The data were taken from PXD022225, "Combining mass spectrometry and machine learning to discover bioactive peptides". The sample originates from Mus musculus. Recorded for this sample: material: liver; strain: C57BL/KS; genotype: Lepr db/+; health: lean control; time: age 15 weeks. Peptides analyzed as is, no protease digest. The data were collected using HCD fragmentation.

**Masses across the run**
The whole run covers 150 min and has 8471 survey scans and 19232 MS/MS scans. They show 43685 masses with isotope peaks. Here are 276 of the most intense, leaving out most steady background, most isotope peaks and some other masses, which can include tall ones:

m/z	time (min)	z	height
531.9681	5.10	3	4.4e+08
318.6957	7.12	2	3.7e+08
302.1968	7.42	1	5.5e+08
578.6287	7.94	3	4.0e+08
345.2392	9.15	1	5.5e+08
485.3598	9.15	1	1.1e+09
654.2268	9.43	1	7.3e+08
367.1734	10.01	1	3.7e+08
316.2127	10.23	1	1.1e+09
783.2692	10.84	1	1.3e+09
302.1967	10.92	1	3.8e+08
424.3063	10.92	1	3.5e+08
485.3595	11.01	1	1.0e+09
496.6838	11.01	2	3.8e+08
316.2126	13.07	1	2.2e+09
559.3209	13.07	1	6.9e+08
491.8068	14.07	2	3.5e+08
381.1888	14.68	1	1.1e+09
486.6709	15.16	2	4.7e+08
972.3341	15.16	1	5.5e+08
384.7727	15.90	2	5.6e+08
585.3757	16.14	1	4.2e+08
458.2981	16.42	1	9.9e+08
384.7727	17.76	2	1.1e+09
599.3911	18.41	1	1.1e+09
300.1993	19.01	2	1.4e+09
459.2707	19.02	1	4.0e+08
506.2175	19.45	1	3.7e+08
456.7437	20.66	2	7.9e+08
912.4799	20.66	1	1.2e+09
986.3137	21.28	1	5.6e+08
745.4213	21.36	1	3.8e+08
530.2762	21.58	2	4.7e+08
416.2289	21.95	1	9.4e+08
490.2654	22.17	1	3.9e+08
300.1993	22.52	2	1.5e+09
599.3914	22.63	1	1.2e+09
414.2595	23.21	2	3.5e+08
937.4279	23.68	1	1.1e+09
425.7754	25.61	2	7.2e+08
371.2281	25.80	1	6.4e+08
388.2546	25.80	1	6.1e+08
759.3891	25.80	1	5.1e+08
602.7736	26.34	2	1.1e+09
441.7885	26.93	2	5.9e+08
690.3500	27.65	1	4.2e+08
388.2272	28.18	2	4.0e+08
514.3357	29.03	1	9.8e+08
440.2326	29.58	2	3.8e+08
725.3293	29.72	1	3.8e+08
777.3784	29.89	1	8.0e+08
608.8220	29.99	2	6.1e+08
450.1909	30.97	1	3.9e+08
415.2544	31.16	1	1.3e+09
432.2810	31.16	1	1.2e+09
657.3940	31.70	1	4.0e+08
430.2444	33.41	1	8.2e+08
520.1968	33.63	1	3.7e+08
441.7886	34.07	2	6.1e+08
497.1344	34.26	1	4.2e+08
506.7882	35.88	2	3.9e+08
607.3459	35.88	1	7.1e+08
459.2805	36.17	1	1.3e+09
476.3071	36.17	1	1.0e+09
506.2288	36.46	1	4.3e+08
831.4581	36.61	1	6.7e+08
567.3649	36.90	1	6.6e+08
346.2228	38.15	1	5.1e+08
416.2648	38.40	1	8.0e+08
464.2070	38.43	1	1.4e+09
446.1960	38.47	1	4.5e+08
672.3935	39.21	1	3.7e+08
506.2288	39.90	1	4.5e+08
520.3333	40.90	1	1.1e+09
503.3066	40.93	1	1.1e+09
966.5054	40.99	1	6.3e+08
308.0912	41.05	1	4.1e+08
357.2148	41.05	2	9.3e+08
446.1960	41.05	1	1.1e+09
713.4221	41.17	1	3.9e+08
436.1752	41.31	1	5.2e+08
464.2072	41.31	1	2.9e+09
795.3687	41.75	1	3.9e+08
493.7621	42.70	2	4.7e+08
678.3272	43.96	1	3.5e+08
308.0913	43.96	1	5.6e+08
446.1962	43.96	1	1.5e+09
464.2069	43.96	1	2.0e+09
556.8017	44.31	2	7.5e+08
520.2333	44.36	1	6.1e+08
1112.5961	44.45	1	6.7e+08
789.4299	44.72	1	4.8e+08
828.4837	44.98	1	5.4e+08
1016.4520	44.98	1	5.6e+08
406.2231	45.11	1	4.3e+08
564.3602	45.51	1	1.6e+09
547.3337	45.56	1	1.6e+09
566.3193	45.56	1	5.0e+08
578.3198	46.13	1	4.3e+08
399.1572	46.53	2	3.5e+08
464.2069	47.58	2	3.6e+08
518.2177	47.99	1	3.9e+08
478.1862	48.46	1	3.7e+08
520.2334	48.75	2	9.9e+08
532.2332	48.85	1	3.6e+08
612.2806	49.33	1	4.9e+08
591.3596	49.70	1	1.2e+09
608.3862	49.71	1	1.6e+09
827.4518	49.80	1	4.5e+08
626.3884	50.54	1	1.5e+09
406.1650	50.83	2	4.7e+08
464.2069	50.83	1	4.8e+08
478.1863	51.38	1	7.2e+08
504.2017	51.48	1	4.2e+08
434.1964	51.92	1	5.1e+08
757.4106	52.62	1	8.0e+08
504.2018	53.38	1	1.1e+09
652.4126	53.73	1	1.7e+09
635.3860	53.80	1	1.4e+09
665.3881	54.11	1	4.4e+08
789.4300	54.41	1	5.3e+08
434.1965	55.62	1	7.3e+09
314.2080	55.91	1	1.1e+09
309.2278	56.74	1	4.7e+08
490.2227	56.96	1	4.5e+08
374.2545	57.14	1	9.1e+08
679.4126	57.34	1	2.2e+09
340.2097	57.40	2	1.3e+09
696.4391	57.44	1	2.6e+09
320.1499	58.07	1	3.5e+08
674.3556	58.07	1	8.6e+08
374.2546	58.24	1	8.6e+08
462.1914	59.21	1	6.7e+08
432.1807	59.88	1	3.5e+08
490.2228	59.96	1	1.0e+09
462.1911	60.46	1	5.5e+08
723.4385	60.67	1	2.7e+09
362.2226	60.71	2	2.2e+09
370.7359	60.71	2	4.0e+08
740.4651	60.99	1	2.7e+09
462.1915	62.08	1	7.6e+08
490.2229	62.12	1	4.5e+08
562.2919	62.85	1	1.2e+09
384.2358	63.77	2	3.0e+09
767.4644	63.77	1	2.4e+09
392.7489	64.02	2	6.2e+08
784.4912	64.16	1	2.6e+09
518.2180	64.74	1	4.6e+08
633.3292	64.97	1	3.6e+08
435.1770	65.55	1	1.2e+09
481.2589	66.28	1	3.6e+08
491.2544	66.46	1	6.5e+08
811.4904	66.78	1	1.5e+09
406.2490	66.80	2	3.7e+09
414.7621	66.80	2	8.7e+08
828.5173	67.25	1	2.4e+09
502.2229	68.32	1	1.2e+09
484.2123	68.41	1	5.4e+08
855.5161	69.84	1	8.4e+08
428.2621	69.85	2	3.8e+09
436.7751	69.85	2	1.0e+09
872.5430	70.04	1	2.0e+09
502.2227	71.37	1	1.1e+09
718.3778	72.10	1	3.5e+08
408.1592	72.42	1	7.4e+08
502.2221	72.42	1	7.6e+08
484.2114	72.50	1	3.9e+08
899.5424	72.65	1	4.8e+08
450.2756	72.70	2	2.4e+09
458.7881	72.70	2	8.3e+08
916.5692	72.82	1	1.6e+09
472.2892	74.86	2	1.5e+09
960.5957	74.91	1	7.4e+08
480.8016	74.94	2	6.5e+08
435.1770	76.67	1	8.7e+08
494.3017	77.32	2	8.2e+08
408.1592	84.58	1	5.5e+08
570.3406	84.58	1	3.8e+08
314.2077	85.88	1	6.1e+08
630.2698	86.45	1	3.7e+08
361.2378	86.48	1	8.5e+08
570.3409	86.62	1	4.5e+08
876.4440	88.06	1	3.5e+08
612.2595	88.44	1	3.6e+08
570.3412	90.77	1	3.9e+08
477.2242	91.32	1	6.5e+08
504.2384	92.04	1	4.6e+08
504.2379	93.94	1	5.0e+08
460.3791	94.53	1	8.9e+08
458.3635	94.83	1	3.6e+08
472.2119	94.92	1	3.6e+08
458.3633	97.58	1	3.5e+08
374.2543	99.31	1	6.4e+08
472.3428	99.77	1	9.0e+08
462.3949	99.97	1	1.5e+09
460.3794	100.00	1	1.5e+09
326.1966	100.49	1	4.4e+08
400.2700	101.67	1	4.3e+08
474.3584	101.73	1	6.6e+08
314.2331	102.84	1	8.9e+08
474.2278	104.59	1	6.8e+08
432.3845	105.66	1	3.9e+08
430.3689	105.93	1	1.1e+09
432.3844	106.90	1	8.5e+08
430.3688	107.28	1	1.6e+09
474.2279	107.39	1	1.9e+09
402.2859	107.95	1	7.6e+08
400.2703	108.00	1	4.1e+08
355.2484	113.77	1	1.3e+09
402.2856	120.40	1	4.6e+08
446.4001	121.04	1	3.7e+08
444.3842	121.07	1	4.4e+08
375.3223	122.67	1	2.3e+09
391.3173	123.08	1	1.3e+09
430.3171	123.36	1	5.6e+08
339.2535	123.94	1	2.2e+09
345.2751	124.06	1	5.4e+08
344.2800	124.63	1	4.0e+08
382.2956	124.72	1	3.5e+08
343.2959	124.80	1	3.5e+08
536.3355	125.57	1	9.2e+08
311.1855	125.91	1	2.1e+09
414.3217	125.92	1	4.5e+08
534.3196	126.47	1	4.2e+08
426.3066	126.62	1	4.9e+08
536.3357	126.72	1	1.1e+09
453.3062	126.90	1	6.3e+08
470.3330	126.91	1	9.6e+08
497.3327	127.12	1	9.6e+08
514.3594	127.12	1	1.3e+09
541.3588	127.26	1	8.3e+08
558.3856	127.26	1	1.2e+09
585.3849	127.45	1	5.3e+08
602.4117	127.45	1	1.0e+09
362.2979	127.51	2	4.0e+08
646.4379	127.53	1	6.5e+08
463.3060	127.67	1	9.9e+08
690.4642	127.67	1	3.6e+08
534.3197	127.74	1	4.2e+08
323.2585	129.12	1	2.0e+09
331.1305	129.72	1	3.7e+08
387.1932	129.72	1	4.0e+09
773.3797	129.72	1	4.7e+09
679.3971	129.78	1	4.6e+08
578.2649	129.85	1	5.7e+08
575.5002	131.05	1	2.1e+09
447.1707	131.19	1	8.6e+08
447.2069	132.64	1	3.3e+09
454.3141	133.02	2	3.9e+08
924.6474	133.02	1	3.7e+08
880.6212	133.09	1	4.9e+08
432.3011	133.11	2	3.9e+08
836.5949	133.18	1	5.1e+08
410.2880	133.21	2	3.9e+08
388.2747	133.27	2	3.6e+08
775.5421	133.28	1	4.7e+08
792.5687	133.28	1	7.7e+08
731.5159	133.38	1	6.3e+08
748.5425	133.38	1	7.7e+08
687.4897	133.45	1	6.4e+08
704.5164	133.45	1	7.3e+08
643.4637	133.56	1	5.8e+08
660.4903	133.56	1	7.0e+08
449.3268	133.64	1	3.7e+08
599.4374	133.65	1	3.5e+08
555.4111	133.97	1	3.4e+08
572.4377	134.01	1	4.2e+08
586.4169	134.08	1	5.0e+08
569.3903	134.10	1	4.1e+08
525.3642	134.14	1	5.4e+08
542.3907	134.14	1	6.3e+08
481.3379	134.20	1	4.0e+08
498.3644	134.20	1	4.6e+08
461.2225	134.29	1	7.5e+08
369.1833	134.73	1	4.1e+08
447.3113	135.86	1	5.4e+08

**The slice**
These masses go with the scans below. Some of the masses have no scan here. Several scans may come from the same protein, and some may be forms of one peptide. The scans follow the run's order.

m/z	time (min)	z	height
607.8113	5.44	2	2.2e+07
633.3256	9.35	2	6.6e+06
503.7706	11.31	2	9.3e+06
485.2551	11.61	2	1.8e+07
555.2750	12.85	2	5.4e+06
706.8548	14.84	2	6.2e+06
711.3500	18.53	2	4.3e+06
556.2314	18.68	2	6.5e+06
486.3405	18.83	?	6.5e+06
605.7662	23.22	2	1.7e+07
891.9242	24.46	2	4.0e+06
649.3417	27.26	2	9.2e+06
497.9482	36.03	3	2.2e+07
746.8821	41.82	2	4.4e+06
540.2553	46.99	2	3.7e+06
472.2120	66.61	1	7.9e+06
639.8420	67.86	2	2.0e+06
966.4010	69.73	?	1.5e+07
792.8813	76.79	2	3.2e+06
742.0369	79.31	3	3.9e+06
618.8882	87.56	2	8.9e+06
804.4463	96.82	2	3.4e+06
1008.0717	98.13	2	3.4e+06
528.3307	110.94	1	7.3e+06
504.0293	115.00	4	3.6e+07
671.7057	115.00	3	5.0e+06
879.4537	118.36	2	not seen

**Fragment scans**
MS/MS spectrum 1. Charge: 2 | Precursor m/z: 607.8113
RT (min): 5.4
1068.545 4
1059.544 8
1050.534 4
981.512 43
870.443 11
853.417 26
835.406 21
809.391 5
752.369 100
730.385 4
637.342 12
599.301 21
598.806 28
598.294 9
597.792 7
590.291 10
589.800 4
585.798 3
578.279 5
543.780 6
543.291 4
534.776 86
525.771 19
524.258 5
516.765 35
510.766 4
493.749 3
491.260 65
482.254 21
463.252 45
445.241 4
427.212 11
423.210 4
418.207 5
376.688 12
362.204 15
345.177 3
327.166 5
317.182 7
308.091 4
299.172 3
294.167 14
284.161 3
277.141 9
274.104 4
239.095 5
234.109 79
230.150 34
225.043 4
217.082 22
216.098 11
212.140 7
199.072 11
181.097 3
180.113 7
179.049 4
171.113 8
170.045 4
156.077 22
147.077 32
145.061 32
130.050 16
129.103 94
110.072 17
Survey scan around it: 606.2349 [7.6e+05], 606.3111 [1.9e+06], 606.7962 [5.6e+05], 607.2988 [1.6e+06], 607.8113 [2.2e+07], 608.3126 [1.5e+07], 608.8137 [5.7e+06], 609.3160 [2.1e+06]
What each peak is: 147.077 [y1 +Q], 234.109 [y2 +S], 362.204 [y3 +K], 463.252 [y4 +T], 578.279 [y5 +D], 294.167 [b2 +HR], 423.210 [b3 +E], 524.258 [b4 +T], 637.342 [b5 +L], 752.369 [b6 +D], 376.688 [b6²⁺], 853.417 [b7 +T], 427.212 [b7²⁺], 981.512 [b8 +K], 491.260 [b8²⁺], 1068.545 [b9 +S], 534.776 [b9²⁺], 130.050 [y1-NH3], 216.098 [y2-H2O], 217.082 [y2-NH3], 345.177 [y3-NH3], 445.241 [y4-H2O], 1059.544 [y9-H2O], 277.141 [b2-NH3], 835.406 [b7-H2O], 418.207 [b7-H2O²⁺], 482.254 [b8-H2O²⁺], 1050.534 [b9-H2O], 525.771 [b9-H2O²⁺], 598.806 [prec-H2O²⁺], 599.301 [prec-NH3²⁺], 212.140 [int. TK-H2O], 230.150 [int. TK], 299.172 [int. TKS-H2O], 317.182 [int. TKS], 110.072 [imm H]
Best hit: HRETLDTKSQ
P(correct): 99%
Protein: 3 beta-hydroxysteroid dehydrogenase/Delta 5-->4-isomerase type 2 (Hsd3b2, P26149) (or a close relative)

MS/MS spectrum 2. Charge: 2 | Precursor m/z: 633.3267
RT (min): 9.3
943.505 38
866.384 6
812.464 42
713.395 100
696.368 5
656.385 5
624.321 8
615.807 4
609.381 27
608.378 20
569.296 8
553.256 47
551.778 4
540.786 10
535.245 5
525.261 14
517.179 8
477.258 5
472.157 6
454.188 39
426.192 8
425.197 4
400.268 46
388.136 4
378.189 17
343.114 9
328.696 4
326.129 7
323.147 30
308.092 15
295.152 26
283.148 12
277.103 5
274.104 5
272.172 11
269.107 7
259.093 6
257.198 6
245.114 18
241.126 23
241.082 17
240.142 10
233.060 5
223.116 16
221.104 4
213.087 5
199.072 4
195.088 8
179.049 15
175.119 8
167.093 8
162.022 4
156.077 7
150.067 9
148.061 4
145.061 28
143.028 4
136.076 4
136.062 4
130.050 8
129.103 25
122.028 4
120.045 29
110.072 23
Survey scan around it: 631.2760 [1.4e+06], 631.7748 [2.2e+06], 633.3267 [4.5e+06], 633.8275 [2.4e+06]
What each peak is: 175.119 [y1 +R], 272.172 [y2 +P], 400.268 [y3 +K], 713.395 [y6 +PTD], 812.464 [y7 +V], 943.505 [y8 +M], 540.786 [y9²⁺ +H], 569.296 [y10²⁺ +G], 323.147 [b4], 454.188 [b5 +M], 553.256 [b6 +V], 866.384 [b9 +PTD], 696.368 [y6-NH3], 535.245 [b6-H2O], 295.152 [a4], 426.192 [a5], 525.261 [a6], 624.321 [prec-H2O²⁺], 167.093 [int. GH-CO], 195.088 [int. GH], 269.107 [int. HM], 326.129 [int. GHM], 425.197 [int. GHMV], 110.072 [imm H]
Best hit: GAGHMVPTDKPR
P(correct): 99%
Protein: Lysosomal protective protein (Ctsa, P16675)

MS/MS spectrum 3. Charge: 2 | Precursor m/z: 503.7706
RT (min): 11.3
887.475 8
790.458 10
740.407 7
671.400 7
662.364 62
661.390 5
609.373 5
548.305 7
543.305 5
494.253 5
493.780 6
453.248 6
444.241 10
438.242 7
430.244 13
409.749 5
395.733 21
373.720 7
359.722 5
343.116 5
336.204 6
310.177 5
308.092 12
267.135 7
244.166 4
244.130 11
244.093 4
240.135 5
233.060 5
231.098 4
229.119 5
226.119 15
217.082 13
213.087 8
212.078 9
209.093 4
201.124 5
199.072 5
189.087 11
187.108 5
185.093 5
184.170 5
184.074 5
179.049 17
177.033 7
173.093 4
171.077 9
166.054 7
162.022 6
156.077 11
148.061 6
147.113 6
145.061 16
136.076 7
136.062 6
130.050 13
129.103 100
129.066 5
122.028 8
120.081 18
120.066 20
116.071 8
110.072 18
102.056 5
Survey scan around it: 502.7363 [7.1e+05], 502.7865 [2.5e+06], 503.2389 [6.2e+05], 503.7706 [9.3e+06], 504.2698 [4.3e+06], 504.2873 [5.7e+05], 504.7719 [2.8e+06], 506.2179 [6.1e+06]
What each peak is: 120.066 [y1 +T], 267.135 [y2 +F], 662.364 [y6], 790.458 [y7 +K], 395.733 [y7²⁺], 453.248 [y8²⁺ +D], 217.082 [b2 +TD], 740.407 [b7], 887.475 [b8 +F], 444.241 [b8²⁺], 102.056 [y1-H2O], 199.072 [b2-H2O], 189.087 [a2], 543.305 [int. PRAAF], 120.081 [imm F]
Best hit: TDKPRAAFT
P(correct): 99%
Protein: Lysosomal protective protein (Ctsa, P16675)

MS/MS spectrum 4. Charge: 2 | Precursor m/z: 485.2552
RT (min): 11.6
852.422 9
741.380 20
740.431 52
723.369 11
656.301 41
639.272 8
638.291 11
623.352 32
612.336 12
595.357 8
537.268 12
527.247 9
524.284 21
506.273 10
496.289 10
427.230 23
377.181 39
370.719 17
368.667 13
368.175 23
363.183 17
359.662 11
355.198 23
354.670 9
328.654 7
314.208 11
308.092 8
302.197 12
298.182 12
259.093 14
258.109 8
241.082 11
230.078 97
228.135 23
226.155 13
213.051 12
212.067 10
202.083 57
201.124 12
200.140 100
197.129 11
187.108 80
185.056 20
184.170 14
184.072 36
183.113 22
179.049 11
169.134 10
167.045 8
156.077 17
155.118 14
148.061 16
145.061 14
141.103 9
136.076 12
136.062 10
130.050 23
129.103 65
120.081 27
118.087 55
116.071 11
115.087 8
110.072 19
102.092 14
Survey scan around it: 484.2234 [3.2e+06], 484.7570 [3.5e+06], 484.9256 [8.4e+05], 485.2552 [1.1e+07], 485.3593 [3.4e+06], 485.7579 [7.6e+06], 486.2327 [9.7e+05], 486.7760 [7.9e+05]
What each peak is: 118.087 [y1 +V], 314.208 [y3 +PV], 740.431 [y7], 370.719 [y7²⁺], 230.078 [b2 +ND], 656.301 [b6], 328.654 [b6²⁺], 377.181 [b7²⁺ +P], 852.422 [b8 +V], 212.067 [b2-H2O], 213.051 [b2-NH3], 638.291 [b6-H2O], 639.272 [b6-NH3], 368.175 [b7-H2O²⁺], 368.667 [b7-NH3²⁺], 202.083 [a2], 427.230 [int. PKNS], 524.284 [int. PKNSP], 623.352 [int. PKNSPV]
Best hit: NDPKNSPVV
P(correct): 98%
Protein: Lysosomal protective protein (Ctsa, P16675)

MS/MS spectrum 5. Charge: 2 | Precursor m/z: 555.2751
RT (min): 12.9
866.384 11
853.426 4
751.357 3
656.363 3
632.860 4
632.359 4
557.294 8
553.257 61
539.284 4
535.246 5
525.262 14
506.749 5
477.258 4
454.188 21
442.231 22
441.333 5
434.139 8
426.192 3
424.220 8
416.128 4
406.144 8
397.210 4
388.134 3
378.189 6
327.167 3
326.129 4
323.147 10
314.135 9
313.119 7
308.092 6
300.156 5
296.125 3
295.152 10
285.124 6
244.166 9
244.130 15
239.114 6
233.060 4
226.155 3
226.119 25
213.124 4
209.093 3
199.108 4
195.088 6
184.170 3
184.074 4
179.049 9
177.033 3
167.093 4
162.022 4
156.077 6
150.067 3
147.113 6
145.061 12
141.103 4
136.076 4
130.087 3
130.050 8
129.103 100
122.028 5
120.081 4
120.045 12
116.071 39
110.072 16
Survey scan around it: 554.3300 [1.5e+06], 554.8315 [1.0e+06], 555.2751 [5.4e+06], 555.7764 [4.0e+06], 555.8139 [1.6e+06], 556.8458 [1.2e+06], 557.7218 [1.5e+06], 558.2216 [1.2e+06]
Compared with scan 2, this peptide measures about 156.10 Da lighter. The peaks in common include that scan's b4, b5, b6 and b9. Moved by the same mass: scan 2's y2 to 116.071 (y1 here), y3 to 244.166 (y2 here), y6 to 557.294 (y5 here), y7 to 656.363 (y6 here).
What each peak is: 116.071 [y1 +P], 244.166 [y2 +K], 557.294 [y5 +PTD], 656.363 [y6 +V], 323.147 [b4], 454.188 [b5 +M], 553.257 [b6 +V], 751.357 [b8 +PT], 866.384 [b9 +D], 226.155 [y2-H2O], 442.231 [y4-H2O], 539.284 [y5-H2O], 535.246 [b6-H2O], 295.152 [a4], 426.192 [a5], 525.262 [a6], 296.125 [int. PTD-H2O], 314.135 [int. PTD], 326.129 [int. GHM], 110.072 [imm H]
Best hit: GAGHMVPTDKP
P(correct): 99%
Protein: Lysosomal protective protein (Ctsa, P16675)

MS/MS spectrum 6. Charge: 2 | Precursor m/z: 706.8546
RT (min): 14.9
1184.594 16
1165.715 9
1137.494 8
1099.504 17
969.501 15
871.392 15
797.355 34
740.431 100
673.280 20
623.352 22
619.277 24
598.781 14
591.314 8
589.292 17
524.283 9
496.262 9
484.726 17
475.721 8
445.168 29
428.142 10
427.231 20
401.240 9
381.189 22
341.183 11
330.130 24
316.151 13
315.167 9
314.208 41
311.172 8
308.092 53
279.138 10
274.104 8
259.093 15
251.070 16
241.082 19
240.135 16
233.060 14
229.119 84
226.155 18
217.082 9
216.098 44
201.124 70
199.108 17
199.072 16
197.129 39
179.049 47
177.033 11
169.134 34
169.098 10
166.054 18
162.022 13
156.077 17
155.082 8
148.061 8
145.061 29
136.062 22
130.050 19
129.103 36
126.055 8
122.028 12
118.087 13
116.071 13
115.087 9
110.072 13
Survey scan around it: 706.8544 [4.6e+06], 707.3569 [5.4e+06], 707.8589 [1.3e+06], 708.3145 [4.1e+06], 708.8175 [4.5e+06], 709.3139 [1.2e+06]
Against scan 4, the neutral mass is about 443.20 Da heavier. The peaks in common include that scan's y1, y3 and y7. Moved by the same mass, divided by the ion's charge: scan 4's b2 to 673.280 (b6 here), b6 to 1099.504 (b10 here), b7²⁺ to 598.781 (b11²⁺ here).
What each peak is: 118.087 [y1 +V], 314.208 [y3 +PV], 401.240 [y4 +S], 740.431 [y7 +PKN], 969.501 [y9 +ND], 1184.594 [y11 +SQ], 229.119 [b2 +VE], 316.151 [b3 +S], 673.280 [b6 +QND], 1099.504 [b10], 598.781 [b11²⁺ +P], 201.124 [a2], 341.183 [int. DPK], 427.231 [int. PKNS], 445.168 [int. SQND], 524.283 [int. PKNSP], 623.352 [int. PKNSPV]
Best hit: VESQNDPKNSPVV
P(correct): 99%
Protein: Lysosomal protective protein (Ctsa, P16675)

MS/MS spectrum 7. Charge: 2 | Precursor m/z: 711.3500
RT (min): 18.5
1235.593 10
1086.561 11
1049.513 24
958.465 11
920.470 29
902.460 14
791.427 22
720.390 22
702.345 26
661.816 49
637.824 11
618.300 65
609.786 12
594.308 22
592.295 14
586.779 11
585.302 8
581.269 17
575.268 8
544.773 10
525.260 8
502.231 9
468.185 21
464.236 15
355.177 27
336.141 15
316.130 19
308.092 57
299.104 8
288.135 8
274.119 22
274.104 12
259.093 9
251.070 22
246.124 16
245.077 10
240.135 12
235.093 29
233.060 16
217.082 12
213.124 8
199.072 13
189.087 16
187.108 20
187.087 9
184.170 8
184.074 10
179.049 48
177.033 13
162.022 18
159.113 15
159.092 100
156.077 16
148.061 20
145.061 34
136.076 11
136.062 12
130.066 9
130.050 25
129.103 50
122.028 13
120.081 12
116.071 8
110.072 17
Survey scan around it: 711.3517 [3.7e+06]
What each peak is: 148.061 [y1 +E], 235.093 [y2 +S], 336.141 [y3 +T], 464.236 [y4 +K], 592.295 [y5 +Q], 720.390 [y6 +K], 791.427 [y7 +A], 920.470 [y8 +E], 1049.513 [y9 +E], 525.260 [y9²⁺], 1235.593 [y10 +W], 618.300 [y10²⁺], 661.816 [y11²⁺ +S], 187.108 [b2 +VS], 502.231 [b4 +WE], 958.465 [b8], 1086.561 [b9 +K], 594.308 [b10²⁺ +T], 637.824 [b11²⁺ +S], 130.050 [y1-H2O], 217.082 [y2-H2O], 575.268 [y5-NH3], 902.460 [y8-H2O], 609.786 [y10-NH3²⁺], 355.177 [b3-H2O], 585.302 [b10-H2O²⁺], 159.113 [a2], 702.345 [prec-H2O²⁺], 189.087 [int. TS], 246.124 [int. SW-CO], 259.093 [int. EE], 274.119 [int. SW], 288.135 [int. WE-CO], 316.130 [int. WE], 159.092 [imm W]
Best hit: VSWEEAKQKTSE
P(correct): 99%
Protein: 3 beta-hydroxysteroid dehydrogenase/Delta 5-->4-isomerase type 2 (Hsd3b2, P26149) (or a close relative)

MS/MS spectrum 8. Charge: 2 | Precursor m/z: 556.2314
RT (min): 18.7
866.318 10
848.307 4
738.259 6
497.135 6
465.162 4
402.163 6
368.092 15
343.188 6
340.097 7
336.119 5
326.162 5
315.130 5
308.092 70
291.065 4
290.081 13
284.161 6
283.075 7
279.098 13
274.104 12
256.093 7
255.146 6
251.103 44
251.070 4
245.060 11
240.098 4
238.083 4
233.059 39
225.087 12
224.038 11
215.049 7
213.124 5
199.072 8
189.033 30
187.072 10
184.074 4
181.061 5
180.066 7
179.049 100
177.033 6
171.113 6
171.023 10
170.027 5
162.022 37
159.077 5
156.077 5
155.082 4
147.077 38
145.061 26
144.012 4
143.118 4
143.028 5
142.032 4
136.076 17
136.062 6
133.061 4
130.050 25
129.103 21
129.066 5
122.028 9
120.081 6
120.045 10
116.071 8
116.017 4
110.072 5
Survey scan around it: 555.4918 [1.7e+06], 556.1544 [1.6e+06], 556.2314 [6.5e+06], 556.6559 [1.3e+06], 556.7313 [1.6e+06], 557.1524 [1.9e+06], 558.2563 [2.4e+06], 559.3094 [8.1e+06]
What each peak is: 147.077 [y2 +AG], 279.098 [b2 +DY], 336.119 [b3 +G], 465.162 [b4 +E], 738.259 [b7 +SGE], 866.318 [b8 +Q], 129.066 [y2-H2O], 848.307 [b8-H2O], 251.103 [a2], 136.076 [imm Y]
Best hit: DYGESGEQVAG
P(correct): 99%
Protein: Lysosomal protective protein (Ctsa, P16675)

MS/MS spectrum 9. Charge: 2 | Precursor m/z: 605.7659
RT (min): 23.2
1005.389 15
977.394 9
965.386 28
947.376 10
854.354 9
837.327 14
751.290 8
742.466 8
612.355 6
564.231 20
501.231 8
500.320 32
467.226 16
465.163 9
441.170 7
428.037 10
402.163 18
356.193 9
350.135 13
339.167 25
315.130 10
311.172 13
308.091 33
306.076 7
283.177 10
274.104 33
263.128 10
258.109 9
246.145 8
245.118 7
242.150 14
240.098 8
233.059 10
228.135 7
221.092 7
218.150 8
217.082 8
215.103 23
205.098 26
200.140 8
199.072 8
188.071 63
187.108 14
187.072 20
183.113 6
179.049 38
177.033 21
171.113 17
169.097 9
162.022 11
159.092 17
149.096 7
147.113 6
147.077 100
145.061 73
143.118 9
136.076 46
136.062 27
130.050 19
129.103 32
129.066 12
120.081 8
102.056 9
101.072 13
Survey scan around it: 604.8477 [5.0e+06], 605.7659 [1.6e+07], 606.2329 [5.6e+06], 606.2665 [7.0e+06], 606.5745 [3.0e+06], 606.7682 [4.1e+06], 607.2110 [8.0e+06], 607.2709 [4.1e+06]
Compared with scan 8, the neutral mass is about 99.07 Da heavier. Shared peaks include scan 8's y2. Moved by the same mass: that scan's b4 to 564.231 (b5 here), b7 to 837.327 (b8 here), b8 to 965.386 (b9 here).
What each peak is: 147.077 [y2 +AG], 246.145 [y3 +V], 215.103 [b2 +VD], 564.231 [b5 +YGE], 837.327 [b8 +SGE], 965.386 [b9 +Q], 129.066 [y2-H2O], 228.135 [y3-H2O], 356.193 [y4-H2O], 947.376 [b9-H2O], 187.108 [a2], 274.104 [int. GES], 315.130 [int. GEQ], 350.135 [int. YGE], 402.163 [int. SGEQ], 465.163 [int. DYGE], 101.072 [imm Q], 102.056 [imm E], 136.076 [imm Y]
Best hit: VDYGESGEQVAG
P(correct): 90%
Protein: Lysosomal protective protein (Ctsa, P16675)

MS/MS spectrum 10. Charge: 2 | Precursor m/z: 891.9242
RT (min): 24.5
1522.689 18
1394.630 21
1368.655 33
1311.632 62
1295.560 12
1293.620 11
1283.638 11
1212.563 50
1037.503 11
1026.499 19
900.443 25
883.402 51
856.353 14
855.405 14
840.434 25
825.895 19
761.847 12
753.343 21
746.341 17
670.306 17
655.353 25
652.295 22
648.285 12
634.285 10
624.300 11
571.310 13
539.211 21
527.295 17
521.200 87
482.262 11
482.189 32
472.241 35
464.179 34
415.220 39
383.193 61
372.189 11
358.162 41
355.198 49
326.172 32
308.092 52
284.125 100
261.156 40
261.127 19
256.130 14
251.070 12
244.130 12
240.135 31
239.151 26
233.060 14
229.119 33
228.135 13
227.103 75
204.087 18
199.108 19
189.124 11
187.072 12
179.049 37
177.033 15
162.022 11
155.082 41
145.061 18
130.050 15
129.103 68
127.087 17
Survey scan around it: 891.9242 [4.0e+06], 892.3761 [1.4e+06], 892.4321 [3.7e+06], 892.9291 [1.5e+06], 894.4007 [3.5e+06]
What each peak is: 261.156 [y2 +KN], 900.443 [y8], 1037.503 [y9 +H], 130.050 [b1 +(ac)-S], 358.162 [b3 +LD], 746.341 [b6 +MKE], 883.402 [b7 +H], 1295.560 [b11], 648.285 [b11²⁺], 1394.630 [b12 +V], 1522.689 [b13 +Q], 761.847 [b13²⁺], 825.895 [b14²⁺ +K], 244.130 [y2-NH3], 372.189 [y3-NH3], 855.405 [a7]
Best hit: (ac)-SLDMKEHPDAEVQKN
P(correct): 99%
Protein: Thiopurine S-methyltransferase (Tpmt, O55060)

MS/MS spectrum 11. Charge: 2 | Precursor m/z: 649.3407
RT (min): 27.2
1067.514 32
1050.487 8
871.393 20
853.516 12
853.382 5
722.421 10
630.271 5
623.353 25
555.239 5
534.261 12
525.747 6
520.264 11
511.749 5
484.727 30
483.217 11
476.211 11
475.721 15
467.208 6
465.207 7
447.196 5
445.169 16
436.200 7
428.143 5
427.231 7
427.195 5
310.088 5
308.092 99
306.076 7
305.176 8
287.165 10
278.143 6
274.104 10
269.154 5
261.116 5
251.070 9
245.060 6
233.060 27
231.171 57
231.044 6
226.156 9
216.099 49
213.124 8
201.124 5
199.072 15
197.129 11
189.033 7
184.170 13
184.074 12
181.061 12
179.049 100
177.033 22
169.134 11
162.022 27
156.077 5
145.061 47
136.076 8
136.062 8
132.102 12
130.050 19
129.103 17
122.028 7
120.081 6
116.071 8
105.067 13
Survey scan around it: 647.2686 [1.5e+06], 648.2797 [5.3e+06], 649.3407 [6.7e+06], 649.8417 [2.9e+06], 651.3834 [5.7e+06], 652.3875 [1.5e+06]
What each peak is: 132.102 [y1 +L], 231.171 [y2 +V], 853.516 [y8], 216.099 [b2 +SQ], 445.169 [b4 +ND], 871.393 [b8], 436.200 [b8²⁺], 484.727 [b9²⁺ +P], 1067.514 [b10 +V], 534.261 [b10²⁺], 199.072 [b2-NH3], 428.143 [b4-NH3], 853.382 [b8-H2O], 427.195 [b8-H2O²⁺], 475.721 [b9-H2O²⁺], 476.211 [b9-NH3²⁺], 1050.487 [b10-NH3], 525.747 [b10-NH3²⁺], 427.231 [int. PKNS], 623.353 [int. PKNSPV]
Best hit: SQNDPKNSPVVL
P(correct): 99%
Protein: Lysosomal protective protein (Ctsa, P16675)

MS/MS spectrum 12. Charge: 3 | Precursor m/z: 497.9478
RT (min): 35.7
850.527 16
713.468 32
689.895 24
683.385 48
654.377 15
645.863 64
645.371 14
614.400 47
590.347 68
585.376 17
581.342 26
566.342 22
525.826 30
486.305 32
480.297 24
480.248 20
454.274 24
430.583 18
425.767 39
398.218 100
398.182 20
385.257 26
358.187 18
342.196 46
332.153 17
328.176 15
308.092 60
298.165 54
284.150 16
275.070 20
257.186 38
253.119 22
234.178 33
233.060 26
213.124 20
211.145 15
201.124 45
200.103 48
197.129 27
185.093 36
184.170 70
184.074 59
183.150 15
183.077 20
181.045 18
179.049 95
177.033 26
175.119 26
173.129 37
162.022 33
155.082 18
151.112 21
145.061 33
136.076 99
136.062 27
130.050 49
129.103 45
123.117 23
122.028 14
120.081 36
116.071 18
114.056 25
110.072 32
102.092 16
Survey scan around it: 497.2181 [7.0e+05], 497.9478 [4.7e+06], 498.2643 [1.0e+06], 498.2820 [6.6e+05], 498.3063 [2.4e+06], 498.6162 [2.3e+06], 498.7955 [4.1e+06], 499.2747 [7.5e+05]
What each peak is: 175.119 [y1 +R], 385.257 [y3 +PL], 486.305 [y4 +T], 614.400 [y5 +K], 713.468 [y6 +V], 850.527 [y7 +H], 425.767 [y7²⁺], 525.826 [y9²⁺ +SL], 590.347 [y10²⁺ +E], 654.377 [y11²⁺ +Q], 689.895 [y12²⁺ +A], 114.056 [b1 +(ac)-A], 185.093 [b2 +A], 581.342 [y10-H2O²⁺], 645.371 [y11-H2O²⁺], 645.863 [y11-NH3²⁺], 110.072 [imm H]
Best hit: (ac)-AAQESLHVKTPLR
P(correct): 99%
Protein: L-serine dehydratase/L-threonine deaminase (Sds, Q8VBT2)

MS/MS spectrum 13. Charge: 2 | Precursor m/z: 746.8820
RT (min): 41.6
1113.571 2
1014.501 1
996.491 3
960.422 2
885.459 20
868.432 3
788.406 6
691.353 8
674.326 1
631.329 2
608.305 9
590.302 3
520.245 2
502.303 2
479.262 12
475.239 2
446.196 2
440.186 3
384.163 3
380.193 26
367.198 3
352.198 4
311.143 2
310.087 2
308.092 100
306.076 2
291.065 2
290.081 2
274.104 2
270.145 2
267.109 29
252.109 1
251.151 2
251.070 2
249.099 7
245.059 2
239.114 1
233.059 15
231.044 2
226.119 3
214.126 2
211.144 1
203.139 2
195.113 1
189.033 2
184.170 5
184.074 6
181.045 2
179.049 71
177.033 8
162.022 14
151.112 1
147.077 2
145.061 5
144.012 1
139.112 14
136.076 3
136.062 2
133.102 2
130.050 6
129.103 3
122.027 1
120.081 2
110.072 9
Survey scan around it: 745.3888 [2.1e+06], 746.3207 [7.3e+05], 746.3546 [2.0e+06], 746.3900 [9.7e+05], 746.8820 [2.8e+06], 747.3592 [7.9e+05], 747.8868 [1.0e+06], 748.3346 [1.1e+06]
What each peak is: 384.163 [y3 +HNN], 691.353 [y6 +PPL], 788.406 [y7 +P], 885.459 [y8 +P], 1014.501 [y9 +E], 1113.571 [y10 +V], 130.050 [b1 +(ac)-S], 267.109 [b2 +H], 380.193 [b3 +L], 479.262 [b4 +V], 608.305 [b5 +E], 674.326 [y6-NH3], 868.432 [y8-NH3], 996.491 [y9-H2O], 249.099 [b2-H2O], 239.114 [a2], 352.198 [a3], 502.303 [int. PPPPL], 110.072 [imm H]
Best hit: (ac)-SHLVEPPPPLHNN
P(correct): 99%
Protein: BCL2/adenovirus E1B 19 kDa protein-interacting protein 3-like (Bnip3l, Q9Z2F7)

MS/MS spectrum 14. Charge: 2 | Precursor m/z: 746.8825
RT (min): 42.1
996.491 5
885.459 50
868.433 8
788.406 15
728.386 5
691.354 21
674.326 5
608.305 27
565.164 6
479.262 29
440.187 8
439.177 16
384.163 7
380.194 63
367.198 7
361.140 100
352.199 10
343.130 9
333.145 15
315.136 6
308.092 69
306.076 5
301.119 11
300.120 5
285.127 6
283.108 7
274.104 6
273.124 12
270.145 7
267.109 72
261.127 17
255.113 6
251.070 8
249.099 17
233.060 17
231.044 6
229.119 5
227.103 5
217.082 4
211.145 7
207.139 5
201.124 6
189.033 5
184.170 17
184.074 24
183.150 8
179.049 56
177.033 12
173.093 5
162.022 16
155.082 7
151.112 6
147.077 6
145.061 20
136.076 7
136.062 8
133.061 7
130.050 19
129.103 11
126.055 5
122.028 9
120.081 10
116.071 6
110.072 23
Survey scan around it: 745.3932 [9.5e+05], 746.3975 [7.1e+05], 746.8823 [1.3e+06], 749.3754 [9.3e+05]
The same precursor as scan 13 and at about the same time. Recurring here: that scan's b2, b3, b4, b5, y3, y6, y7 and y8.
What each peak is: 133.061 [y1 +N], 384.163 [y3 +HN], 691.354 [y6 +PPL], 788.406 [y7 +P], 885.459 [y8 +P], 130.050 [b1 +(ac)-S], 267.109 [b2 +H], 380.194 [b3 +L], 479.262 [b4 +V], 608.305 [b5 +E], 674.326 [y6-NH3], 868.433 [y8-NH3], 996.491 [y9-H2O], 249.099 [b2-H2O], 352.199 [a3], 110.072 [imm H]
Best hit: (ac)-SHLVEPPPPLHNN
P(correct): 99%
Protein: BCL2/adenovirus E1B 19 kDa protein-interacting protein 3-like (Bnip3l, Q9Z2F7)

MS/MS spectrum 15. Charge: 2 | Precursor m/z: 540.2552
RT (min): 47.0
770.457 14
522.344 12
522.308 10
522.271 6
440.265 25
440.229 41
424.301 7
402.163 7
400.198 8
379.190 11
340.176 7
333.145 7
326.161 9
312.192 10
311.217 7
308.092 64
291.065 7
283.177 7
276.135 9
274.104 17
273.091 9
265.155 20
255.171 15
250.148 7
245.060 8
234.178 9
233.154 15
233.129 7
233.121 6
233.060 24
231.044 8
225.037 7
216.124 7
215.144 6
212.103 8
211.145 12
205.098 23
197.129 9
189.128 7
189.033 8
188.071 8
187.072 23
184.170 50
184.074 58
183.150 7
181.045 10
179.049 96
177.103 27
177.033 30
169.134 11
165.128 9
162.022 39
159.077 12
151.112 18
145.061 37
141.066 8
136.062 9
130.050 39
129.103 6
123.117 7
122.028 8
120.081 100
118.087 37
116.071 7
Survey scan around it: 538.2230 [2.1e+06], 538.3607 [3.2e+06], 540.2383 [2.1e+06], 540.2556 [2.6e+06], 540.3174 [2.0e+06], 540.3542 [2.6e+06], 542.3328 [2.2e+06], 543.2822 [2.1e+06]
What each peak is: 118.087 [y1 +V], 265.155 [y2 +F], 187.072 [b2 +GE], 274.104 [b3 +S], 159.077 [a2], 120.081 [imm F]
Best hit: GESGEQVAGFV
P(correct): 35%
Protein: Lysosomal protective protein (Ctsa, P16675), if the peptide is right

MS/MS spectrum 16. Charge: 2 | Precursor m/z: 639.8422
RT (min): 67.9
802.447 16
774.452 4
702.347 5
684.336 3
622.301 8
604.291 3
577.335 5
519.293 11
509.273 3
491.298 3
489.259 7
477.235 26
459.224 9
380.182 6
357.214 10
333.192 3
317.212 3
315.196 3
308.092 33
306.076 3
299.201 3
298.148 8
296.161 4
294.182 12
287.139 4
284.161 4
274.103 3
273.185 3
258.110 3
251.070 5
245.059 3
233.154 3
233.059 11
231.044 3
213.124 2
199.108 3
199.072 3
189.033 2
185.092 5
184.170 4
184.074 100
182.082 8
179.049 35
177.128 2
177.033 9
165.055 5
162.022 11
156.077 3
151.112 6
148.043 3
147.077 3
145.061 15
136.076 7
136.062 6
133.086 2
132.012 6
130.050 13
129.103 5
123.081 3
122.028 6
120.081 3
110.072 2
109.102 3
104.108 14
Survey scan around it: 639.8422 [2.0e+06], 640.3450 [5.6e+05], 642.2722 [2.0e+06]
What each peak is: 182.082 [y1 +Y], 380.182 [y3 +PT], 477.235 [y4 +P], 702.347 [y7 +PGA], 185.092 [b2 +SP], 284.161 [b3 +V], 577.335 [b6 +PPV], 802.447 [b9 +PGA], 459.224 [y4-H2O], 684.336 [y7-H2O], 774.452 [a9], 136.076 [imm Y]
Best hit: SPVPPVPGAPPTY
P(correct): 99%
Protein: Epsin-1 (Epn1, Q80VP1)

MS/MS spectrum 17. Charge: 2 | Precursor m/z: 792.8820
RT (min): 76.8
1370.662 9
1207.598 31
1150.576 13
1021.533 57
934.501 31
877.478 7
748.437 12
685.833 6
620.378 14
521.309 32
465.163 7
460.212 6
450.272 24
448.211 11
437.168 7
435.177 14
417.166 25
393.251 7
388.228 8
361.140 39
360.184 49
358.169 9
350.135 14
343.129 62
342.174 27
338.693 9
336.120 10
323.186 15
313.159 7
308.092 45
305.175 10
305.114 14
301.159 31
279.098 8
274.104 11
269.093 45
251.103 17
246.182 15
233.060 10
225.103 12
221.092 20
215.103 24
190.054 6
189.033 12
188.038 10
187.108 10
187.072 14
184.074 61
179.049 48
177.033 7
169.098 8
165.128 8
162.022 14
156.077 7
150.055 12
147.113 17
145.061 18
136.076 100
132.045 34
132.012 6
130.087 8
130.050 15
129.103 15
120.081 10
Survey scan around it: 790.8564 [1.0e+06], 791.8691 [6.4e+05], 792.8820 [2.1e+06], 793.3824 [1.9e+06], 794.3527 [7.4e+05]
Relative to scan 9, the neutral mass is about 374.23 Da heavier. The peaks in common include that scan's b2. Moved by the same mass: scan 9's y2 to 521.309 (y5 here), y3 to 620.378 (y6 here).
What each peak is: 147.113 [y1 +K], 246.182 [y2 +V], 393.251 [y3 +F], 450.272 [y4 +G], 521.309 [y5 +A], 620.378 [y6 +V], 748.437 [y7 +Q], 877.478 [y8 +E], 934.501 [y9 +G], 1021.533 [y10 +S], 1150.576 [y11 +E], 1207.598 [y12 +G], 1370.662 [y13 +Y], 685.833 [y13²⁺], 215.103 [b2 +VD], 129.103 [y1-H2O], 130.087 [y1-NH3], 187.108 [a2], 274.104 [int. GES], 336.120 [int. DYG], 350.135 [int. YGE], 437.168 [int. YGES], 465.163 [int. DYGE], 120.081 [imm F], 136.076 [imm Y]
Best hit: VDYGESGEQVAGFVK
P(correct): 99%
Protein: Lysosomal protective protein (Ctsa, P16675)

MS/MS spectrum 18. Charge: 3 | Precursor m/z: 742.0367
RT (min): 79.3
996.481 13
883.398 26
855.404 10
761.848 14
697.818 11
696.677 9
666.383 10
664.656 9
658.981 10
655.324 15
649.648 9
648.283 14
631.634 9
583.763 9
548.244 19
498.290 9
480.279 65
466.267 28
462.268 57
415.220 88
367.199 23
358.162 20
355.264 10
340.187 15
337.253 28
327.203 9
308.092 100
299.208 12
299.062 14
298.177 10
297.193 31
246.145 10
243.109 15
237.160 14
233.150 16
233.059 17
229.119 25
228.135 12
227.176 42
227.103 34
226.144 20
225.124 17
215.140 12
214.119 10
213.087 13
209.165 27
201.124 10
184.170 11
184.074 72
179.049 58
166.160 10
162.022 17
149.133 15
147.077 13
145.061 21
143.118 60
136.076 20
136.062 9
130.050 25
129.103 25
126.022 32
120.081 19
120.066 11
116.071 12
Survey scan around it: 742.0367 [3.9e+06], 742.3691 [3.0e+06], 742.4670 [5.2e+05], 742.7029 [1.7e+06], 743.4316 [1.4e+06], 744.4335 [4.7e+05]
Relative to scan 10, this peptide measures about 441.25 Da heavier. Shared peaks include that scan's b1, b3, b7, b11²⁺ and b13²⁺.
What each peak is: 120.066 [y1 +T], 233.150 [y2 +L], 130.050 [b1 +(ac)-S], 358.162 [b3 +LD], 883.398 [b7], 548.244 [b9²⁺ +PD], 583.763 [b10²⁺ +A], 648.283 [b11²⁺ +E], 697.818 [b12²⁺ +V], 761.848 [b13²⁺ +Q], 996.481 [b17²⁺], 225.124 [b2-H2O], 215.140 [a2], 855.404 [a7]
Best hit: (ac)-SLDMKEHPDAEVQKNQVLT
P(correct): 90%
Protein: Thiopurine S-methyltransferase (Tpmt, O55060)

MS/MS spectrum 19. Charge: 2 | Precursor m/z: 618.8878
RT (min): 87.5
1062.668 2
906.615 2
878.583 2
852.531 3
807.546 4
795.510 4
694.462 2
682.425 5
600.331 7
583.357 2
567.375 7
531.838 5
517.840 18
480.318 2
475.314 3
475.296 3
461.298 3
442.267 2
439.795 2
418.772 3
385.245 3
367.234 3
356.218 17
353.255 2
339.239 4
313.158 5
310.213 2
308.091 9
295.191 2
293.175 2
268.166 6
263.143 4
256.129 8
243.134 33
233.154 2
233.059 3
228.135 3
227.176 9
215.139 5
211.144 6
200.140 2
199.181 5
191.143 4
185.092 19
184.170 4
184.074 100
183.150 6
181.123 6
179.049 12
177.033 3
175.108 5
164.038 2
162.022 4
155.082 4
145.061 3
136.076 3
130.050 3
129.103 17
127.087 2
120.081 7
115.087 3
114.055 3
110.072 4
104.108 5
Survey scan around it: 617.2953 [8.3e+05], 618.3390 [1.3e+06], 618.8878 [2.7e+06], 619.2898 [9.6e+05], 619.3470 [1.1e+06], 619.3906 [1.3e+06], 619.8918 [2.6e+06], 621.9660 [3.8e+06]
What each peak is: 175.108 [y2 +VG], 385.245 [y4 +PL], 442.267 [y5 +G], 114.055 [b1 +(ac)-A], 185.092 [b2 +A], 256.129 [b3 +A], 583.357 [b6 +KKA], 682.425 [b7 +V], 795.510 [b8 +L], 852.531 [b9 +G], 475.296 [b10²⁺ +P], 1062.668 [b11 +L], 531.838 [b11²⁺], 367.234 [y4-H2O], 228.135 [a3]
Best hit: (ac)-AAAKKAVLGPLVG
P(correct): 99%
Protein: Glycerol kinase (Gk, Q64516)

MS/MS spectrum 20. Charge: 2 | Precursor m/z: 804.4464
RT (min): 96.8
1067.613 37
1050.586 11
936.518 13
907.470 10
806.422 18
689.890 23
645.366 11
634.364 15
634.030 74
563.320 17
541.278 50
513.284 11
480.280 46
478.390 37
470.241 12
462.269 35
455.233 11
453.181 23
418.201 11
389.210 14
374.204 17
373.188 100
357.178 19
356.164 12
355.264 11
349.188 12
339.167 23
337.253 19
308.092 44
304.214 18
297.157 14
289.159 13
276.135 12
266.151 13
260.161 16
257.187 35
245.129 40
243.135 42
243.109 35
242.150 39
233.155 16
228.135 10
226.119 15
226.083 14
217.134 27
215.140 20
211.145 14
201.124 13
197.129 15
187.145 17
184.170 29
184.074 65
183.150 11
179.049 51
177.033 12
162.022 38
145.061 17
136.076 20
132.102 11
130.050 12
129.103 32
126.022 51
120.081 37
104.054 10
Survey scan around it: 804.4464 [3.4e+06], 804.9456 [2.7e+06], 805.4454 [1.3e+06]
What each peak is: 132.102 [y1 +L], 260.161 [y2 +Q], 374.204 [y3 +N], 1067.613 [y10], 245.129 [b2 +PF], 373.188 [b3 +Q], 470.241 [b4 +P], 541.278 [b5 +A], 806.422 [b8 +PPA], 907.470 [b9 +T], 242.150 [y2-H2O], 243.135 [y2-NH3], 357.178 [y3-NH3], 1050.586 [y10-NH3], 356.164 [b3-NH3], 217.134 [a2], 513.284 [a5], 266.151 [int. PAP], 297.157 [int. QPA], 480.280 [int. PPATL], 120.081 [imm F]
Best hit: PFQPAPPATLTLNQL
P(correct): 99%
Protein: Epsin-1 (Epn1, Q80VP1)

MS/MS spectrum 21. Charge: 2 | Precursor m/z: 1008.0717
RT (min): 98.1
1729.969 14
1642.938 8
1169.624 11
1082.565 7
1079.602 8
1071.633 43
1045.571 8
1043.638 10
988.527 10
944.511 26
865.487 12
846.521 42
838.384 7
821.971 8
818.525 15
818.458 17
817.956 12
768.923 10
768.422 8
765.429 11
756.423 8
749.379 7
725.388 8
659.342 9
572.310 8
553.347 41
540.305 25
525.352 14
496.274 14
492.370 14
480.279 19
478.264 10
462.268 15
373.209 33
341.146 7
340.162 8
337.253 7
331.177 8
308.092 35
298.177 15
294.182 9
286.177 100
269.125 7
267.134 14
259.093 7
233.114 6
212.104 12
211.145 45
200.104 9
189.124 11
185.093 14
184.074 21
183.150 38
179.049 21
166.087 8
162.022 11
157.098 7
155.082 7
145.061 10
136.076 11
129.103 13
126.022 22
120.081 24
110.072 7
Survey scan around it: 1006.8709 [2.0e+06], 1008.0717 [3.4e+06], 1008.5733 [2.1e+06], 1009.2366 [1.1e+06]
What each peak is: 189.124 [y2 +LG], 286.177 [y3 +P], 373.209 [y4 +S], 944.511 [y9], 1169.624 [y12 +PGA], 553.347 [b5], 846.521 [b8 +PPV], 1071.633 [b11 +PGA], 765.429 [b15²⁺], 1642.938 [b16 +I], 821.971 [b16²⁺], 1729.969 [b17 +S], 865.487 [b17²⁺], 756.423 [b15-H2O²⁺], 525.352 [a5], 818.525 [a8], 1043.638 [a11], 294.182 [int. PVP], 298.177 [int. LSP], 572.310 [int. PPTYI], 659.342 [int. PPTYIS], 136.076 [imm Y]
Best hit: RLSPVPPVPGAPPTYISPLG
P(correct): 90%
Protein: Epsin-1 (Epn1, Q80VP1)

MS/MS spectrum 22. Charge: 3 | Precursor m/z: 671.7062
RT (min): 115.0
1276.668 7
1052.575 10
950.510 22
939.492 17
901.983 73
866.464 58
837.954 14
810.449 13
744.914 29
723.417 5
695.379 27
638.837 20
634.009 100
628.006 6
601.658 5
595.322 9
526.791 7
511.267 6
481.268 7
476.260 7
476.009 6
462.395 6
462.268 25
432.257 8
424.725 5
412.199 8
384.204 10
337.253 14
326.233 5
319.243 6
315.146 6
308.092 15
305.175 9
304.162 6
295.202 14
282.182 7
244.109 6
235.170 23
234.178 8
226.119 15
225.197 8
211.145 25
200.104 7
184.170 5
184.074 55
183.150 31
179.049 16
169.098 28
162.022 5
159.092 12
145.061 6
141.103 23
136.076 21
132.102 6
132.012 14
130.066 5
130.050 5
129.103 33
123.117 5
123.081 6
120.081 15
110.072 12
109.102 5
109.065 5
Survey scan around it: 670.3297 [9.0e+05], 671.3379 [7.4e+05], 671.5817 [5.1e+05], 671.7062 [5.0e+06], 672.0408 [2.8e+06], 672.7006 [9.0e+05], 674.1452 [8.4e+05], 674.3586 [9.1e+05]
What each peak is: 304.162 [y2 +RE], 432.257 [y3 +K], 723.417 [y5 +YK], 810.449 [y6 +S], 939.492 [y7 +E], 1052.575 [y8 +L], 526.791 [y8²⁺], 595.322 [y9²⁺ +H], 1276.668 [y10 +S], 638.837 [y10²⁺], 695.379 [y11²⁺ +L], 744.914 [y12²⁺ +V], 837.954 [y13²⁺ +W], 866.464 [y14²⁺ +G], 901.983 [y15²⁺ +A], 601.658 [y15³⁺], 950.510 [y16²⁺ +P], 634.009 [y16³⁺], 211.145 [b2 +LP], 282.182 [b3 +A], 481.268 [b9²⁺], 130.050 [y1-H2O], 183.150 [a2], 141.103 [int. PA-CO], 169.098 [int. PA], 226.119 [int. PAG], 244.109 [int. GW], 315.146 [int. AGW], 412.199 [int. PAGW], 511.267 [int. PAGWV], 110.072 [imm H], 136.076 [imm Y], 159.092 [imm W]
Best hit: LPAGWVLSHLESYKKRE
P(correct): 99%
Protein: Cytochrome c oxidase subunit 8A, mitochondrial (Cox8a, Q64445)

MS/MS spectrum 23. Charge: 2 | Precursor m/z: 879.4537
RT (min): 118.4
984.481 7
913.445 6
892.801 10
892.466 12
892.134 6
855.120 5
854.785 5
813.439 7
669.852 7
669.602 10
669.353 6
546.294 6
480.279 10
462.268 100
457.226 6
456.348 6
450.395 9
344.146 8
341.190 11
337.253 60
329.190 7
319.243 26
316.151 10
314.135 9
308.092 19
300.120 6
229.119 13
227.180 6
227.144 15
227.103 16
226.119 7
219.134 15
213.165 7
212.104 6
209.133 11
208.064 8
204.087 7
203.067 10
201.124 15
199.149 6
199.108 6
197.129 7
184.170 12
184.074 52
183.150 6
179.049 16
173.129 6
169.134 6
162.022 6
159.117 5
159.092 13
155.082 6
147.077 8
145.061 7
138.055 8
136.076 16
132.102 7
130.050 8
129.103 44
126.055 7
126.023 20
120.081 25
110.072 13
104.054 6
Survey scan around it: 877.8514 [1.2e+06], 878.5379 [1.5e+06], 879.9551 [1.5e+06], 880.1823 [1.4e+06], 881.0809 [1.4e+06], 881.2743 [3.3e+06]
What each peak is: 132.102 [y1 +L], 219.134 [y2 +S], 227.103 [b2 +PE], 314.135 [b3 +S], 913.445 [b9], 984.481 [b10 +A], 201.124 [y2-H2O], 316.151 [y3-H2O], 199.108 [a2], 120.081 [imm F]
Best hit: PESFLGPNAALVDLDSL
P(correct): 90%
Protein: Epsin-1 (Epn1, Q80VP1)

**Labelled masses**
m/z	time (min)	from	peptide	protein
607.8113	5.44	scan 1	HRETLDTKSQ	Hsd3b2 (or a close relative)
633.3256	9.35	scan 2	GAGHMVPTDKPR	Ctsa
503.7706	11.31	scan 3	TDKPRAAFT	Ctsa
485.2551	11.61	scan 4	NDPKNSPVV	Ctsa
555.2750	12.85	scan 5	GAGHMVPTDKP	Ctsa
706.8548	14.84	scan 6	VESQNDPKNSPVV	Ctsa
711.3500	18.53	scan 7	VSWEEAKQKTSE	Hsd3b2 (or a close relative)
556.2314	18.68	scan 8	DYGESGEQVAG	Ctsa
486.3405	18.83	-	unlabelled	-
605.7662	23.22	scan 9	VDYGESGEQVAG	Ctsa
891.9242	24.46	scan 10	(ac)-SLDMKEHPDAEVQKN	Tpmt
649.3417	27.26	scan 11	SQNDPKNSPVVL	Ctsa
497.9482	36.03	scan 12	(ac)-AAQESLHVKTPLR	Sds
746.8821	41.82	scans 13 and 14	(ac)-SHLVEPPPPLHNN	Bnip3l
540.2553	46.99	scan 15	GESGEQVAGFV (only a guess)	Ctsa, if the peptide is right
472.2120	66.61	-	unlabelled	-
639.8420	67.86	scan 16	SPVPPVPGAPPTY	Epn1
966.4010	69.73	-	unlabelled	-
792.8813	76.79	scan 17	VDYGESGEQVAGFVK	Ctsa
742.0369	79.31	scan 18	(ac)-SLDMKEHPDAEVQKNQVLT	Tpmt
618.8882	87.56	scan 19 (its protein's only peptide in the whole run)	(ac)-AAAKKAVLGPLVG	Gk (rests on one peptide)
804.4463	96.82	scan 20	PFQPAPPATLTLNQL	Epn1
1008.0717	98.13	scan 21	RLSPVPPVPGAPPTYISPLG	Epn1
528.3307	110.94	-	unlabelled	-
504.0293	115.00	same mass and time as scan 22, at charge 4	LPAGWVLSHLESYKKRE	Cox8a
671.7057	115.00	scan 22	LPAGWVLSHLESYKKRE	Cox8a
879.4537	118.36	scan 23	PESFLGPNAALVDLDSL	Epn1

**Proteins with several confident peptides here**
- Scans 1 and 7: 2 peptides of 3 beta-hydroxysteroid dehydrogenase/Delta 5-->4-isomerase type 2 (Hsd3b2, P26149). These scans cover residues 344-355 and 364-373 of its 373 residues. Each could also come from a close relative.
- Scans 2, 3, 4, 5, 6, 8, 9, 11 and 17: 9 peptides of Lysosomal protective protein (Ctsa, P16675). These scans cover residues 62-75, 422-436 and 448-463 of its 474 residues. Scan 15 may belong here too.
- Scans 10 and 18: 2 peptides of Thiopurine S-methyltransferase (Tpmt, O55060). These scans cover residues 2-20 of its 240 residues.
- Scans 16, 20, 21 and 23: 4 peptides of Epsin-1 (Epn1, Q80VP1). These scans cover residues 470-486 and 518-552 of its 575 residues.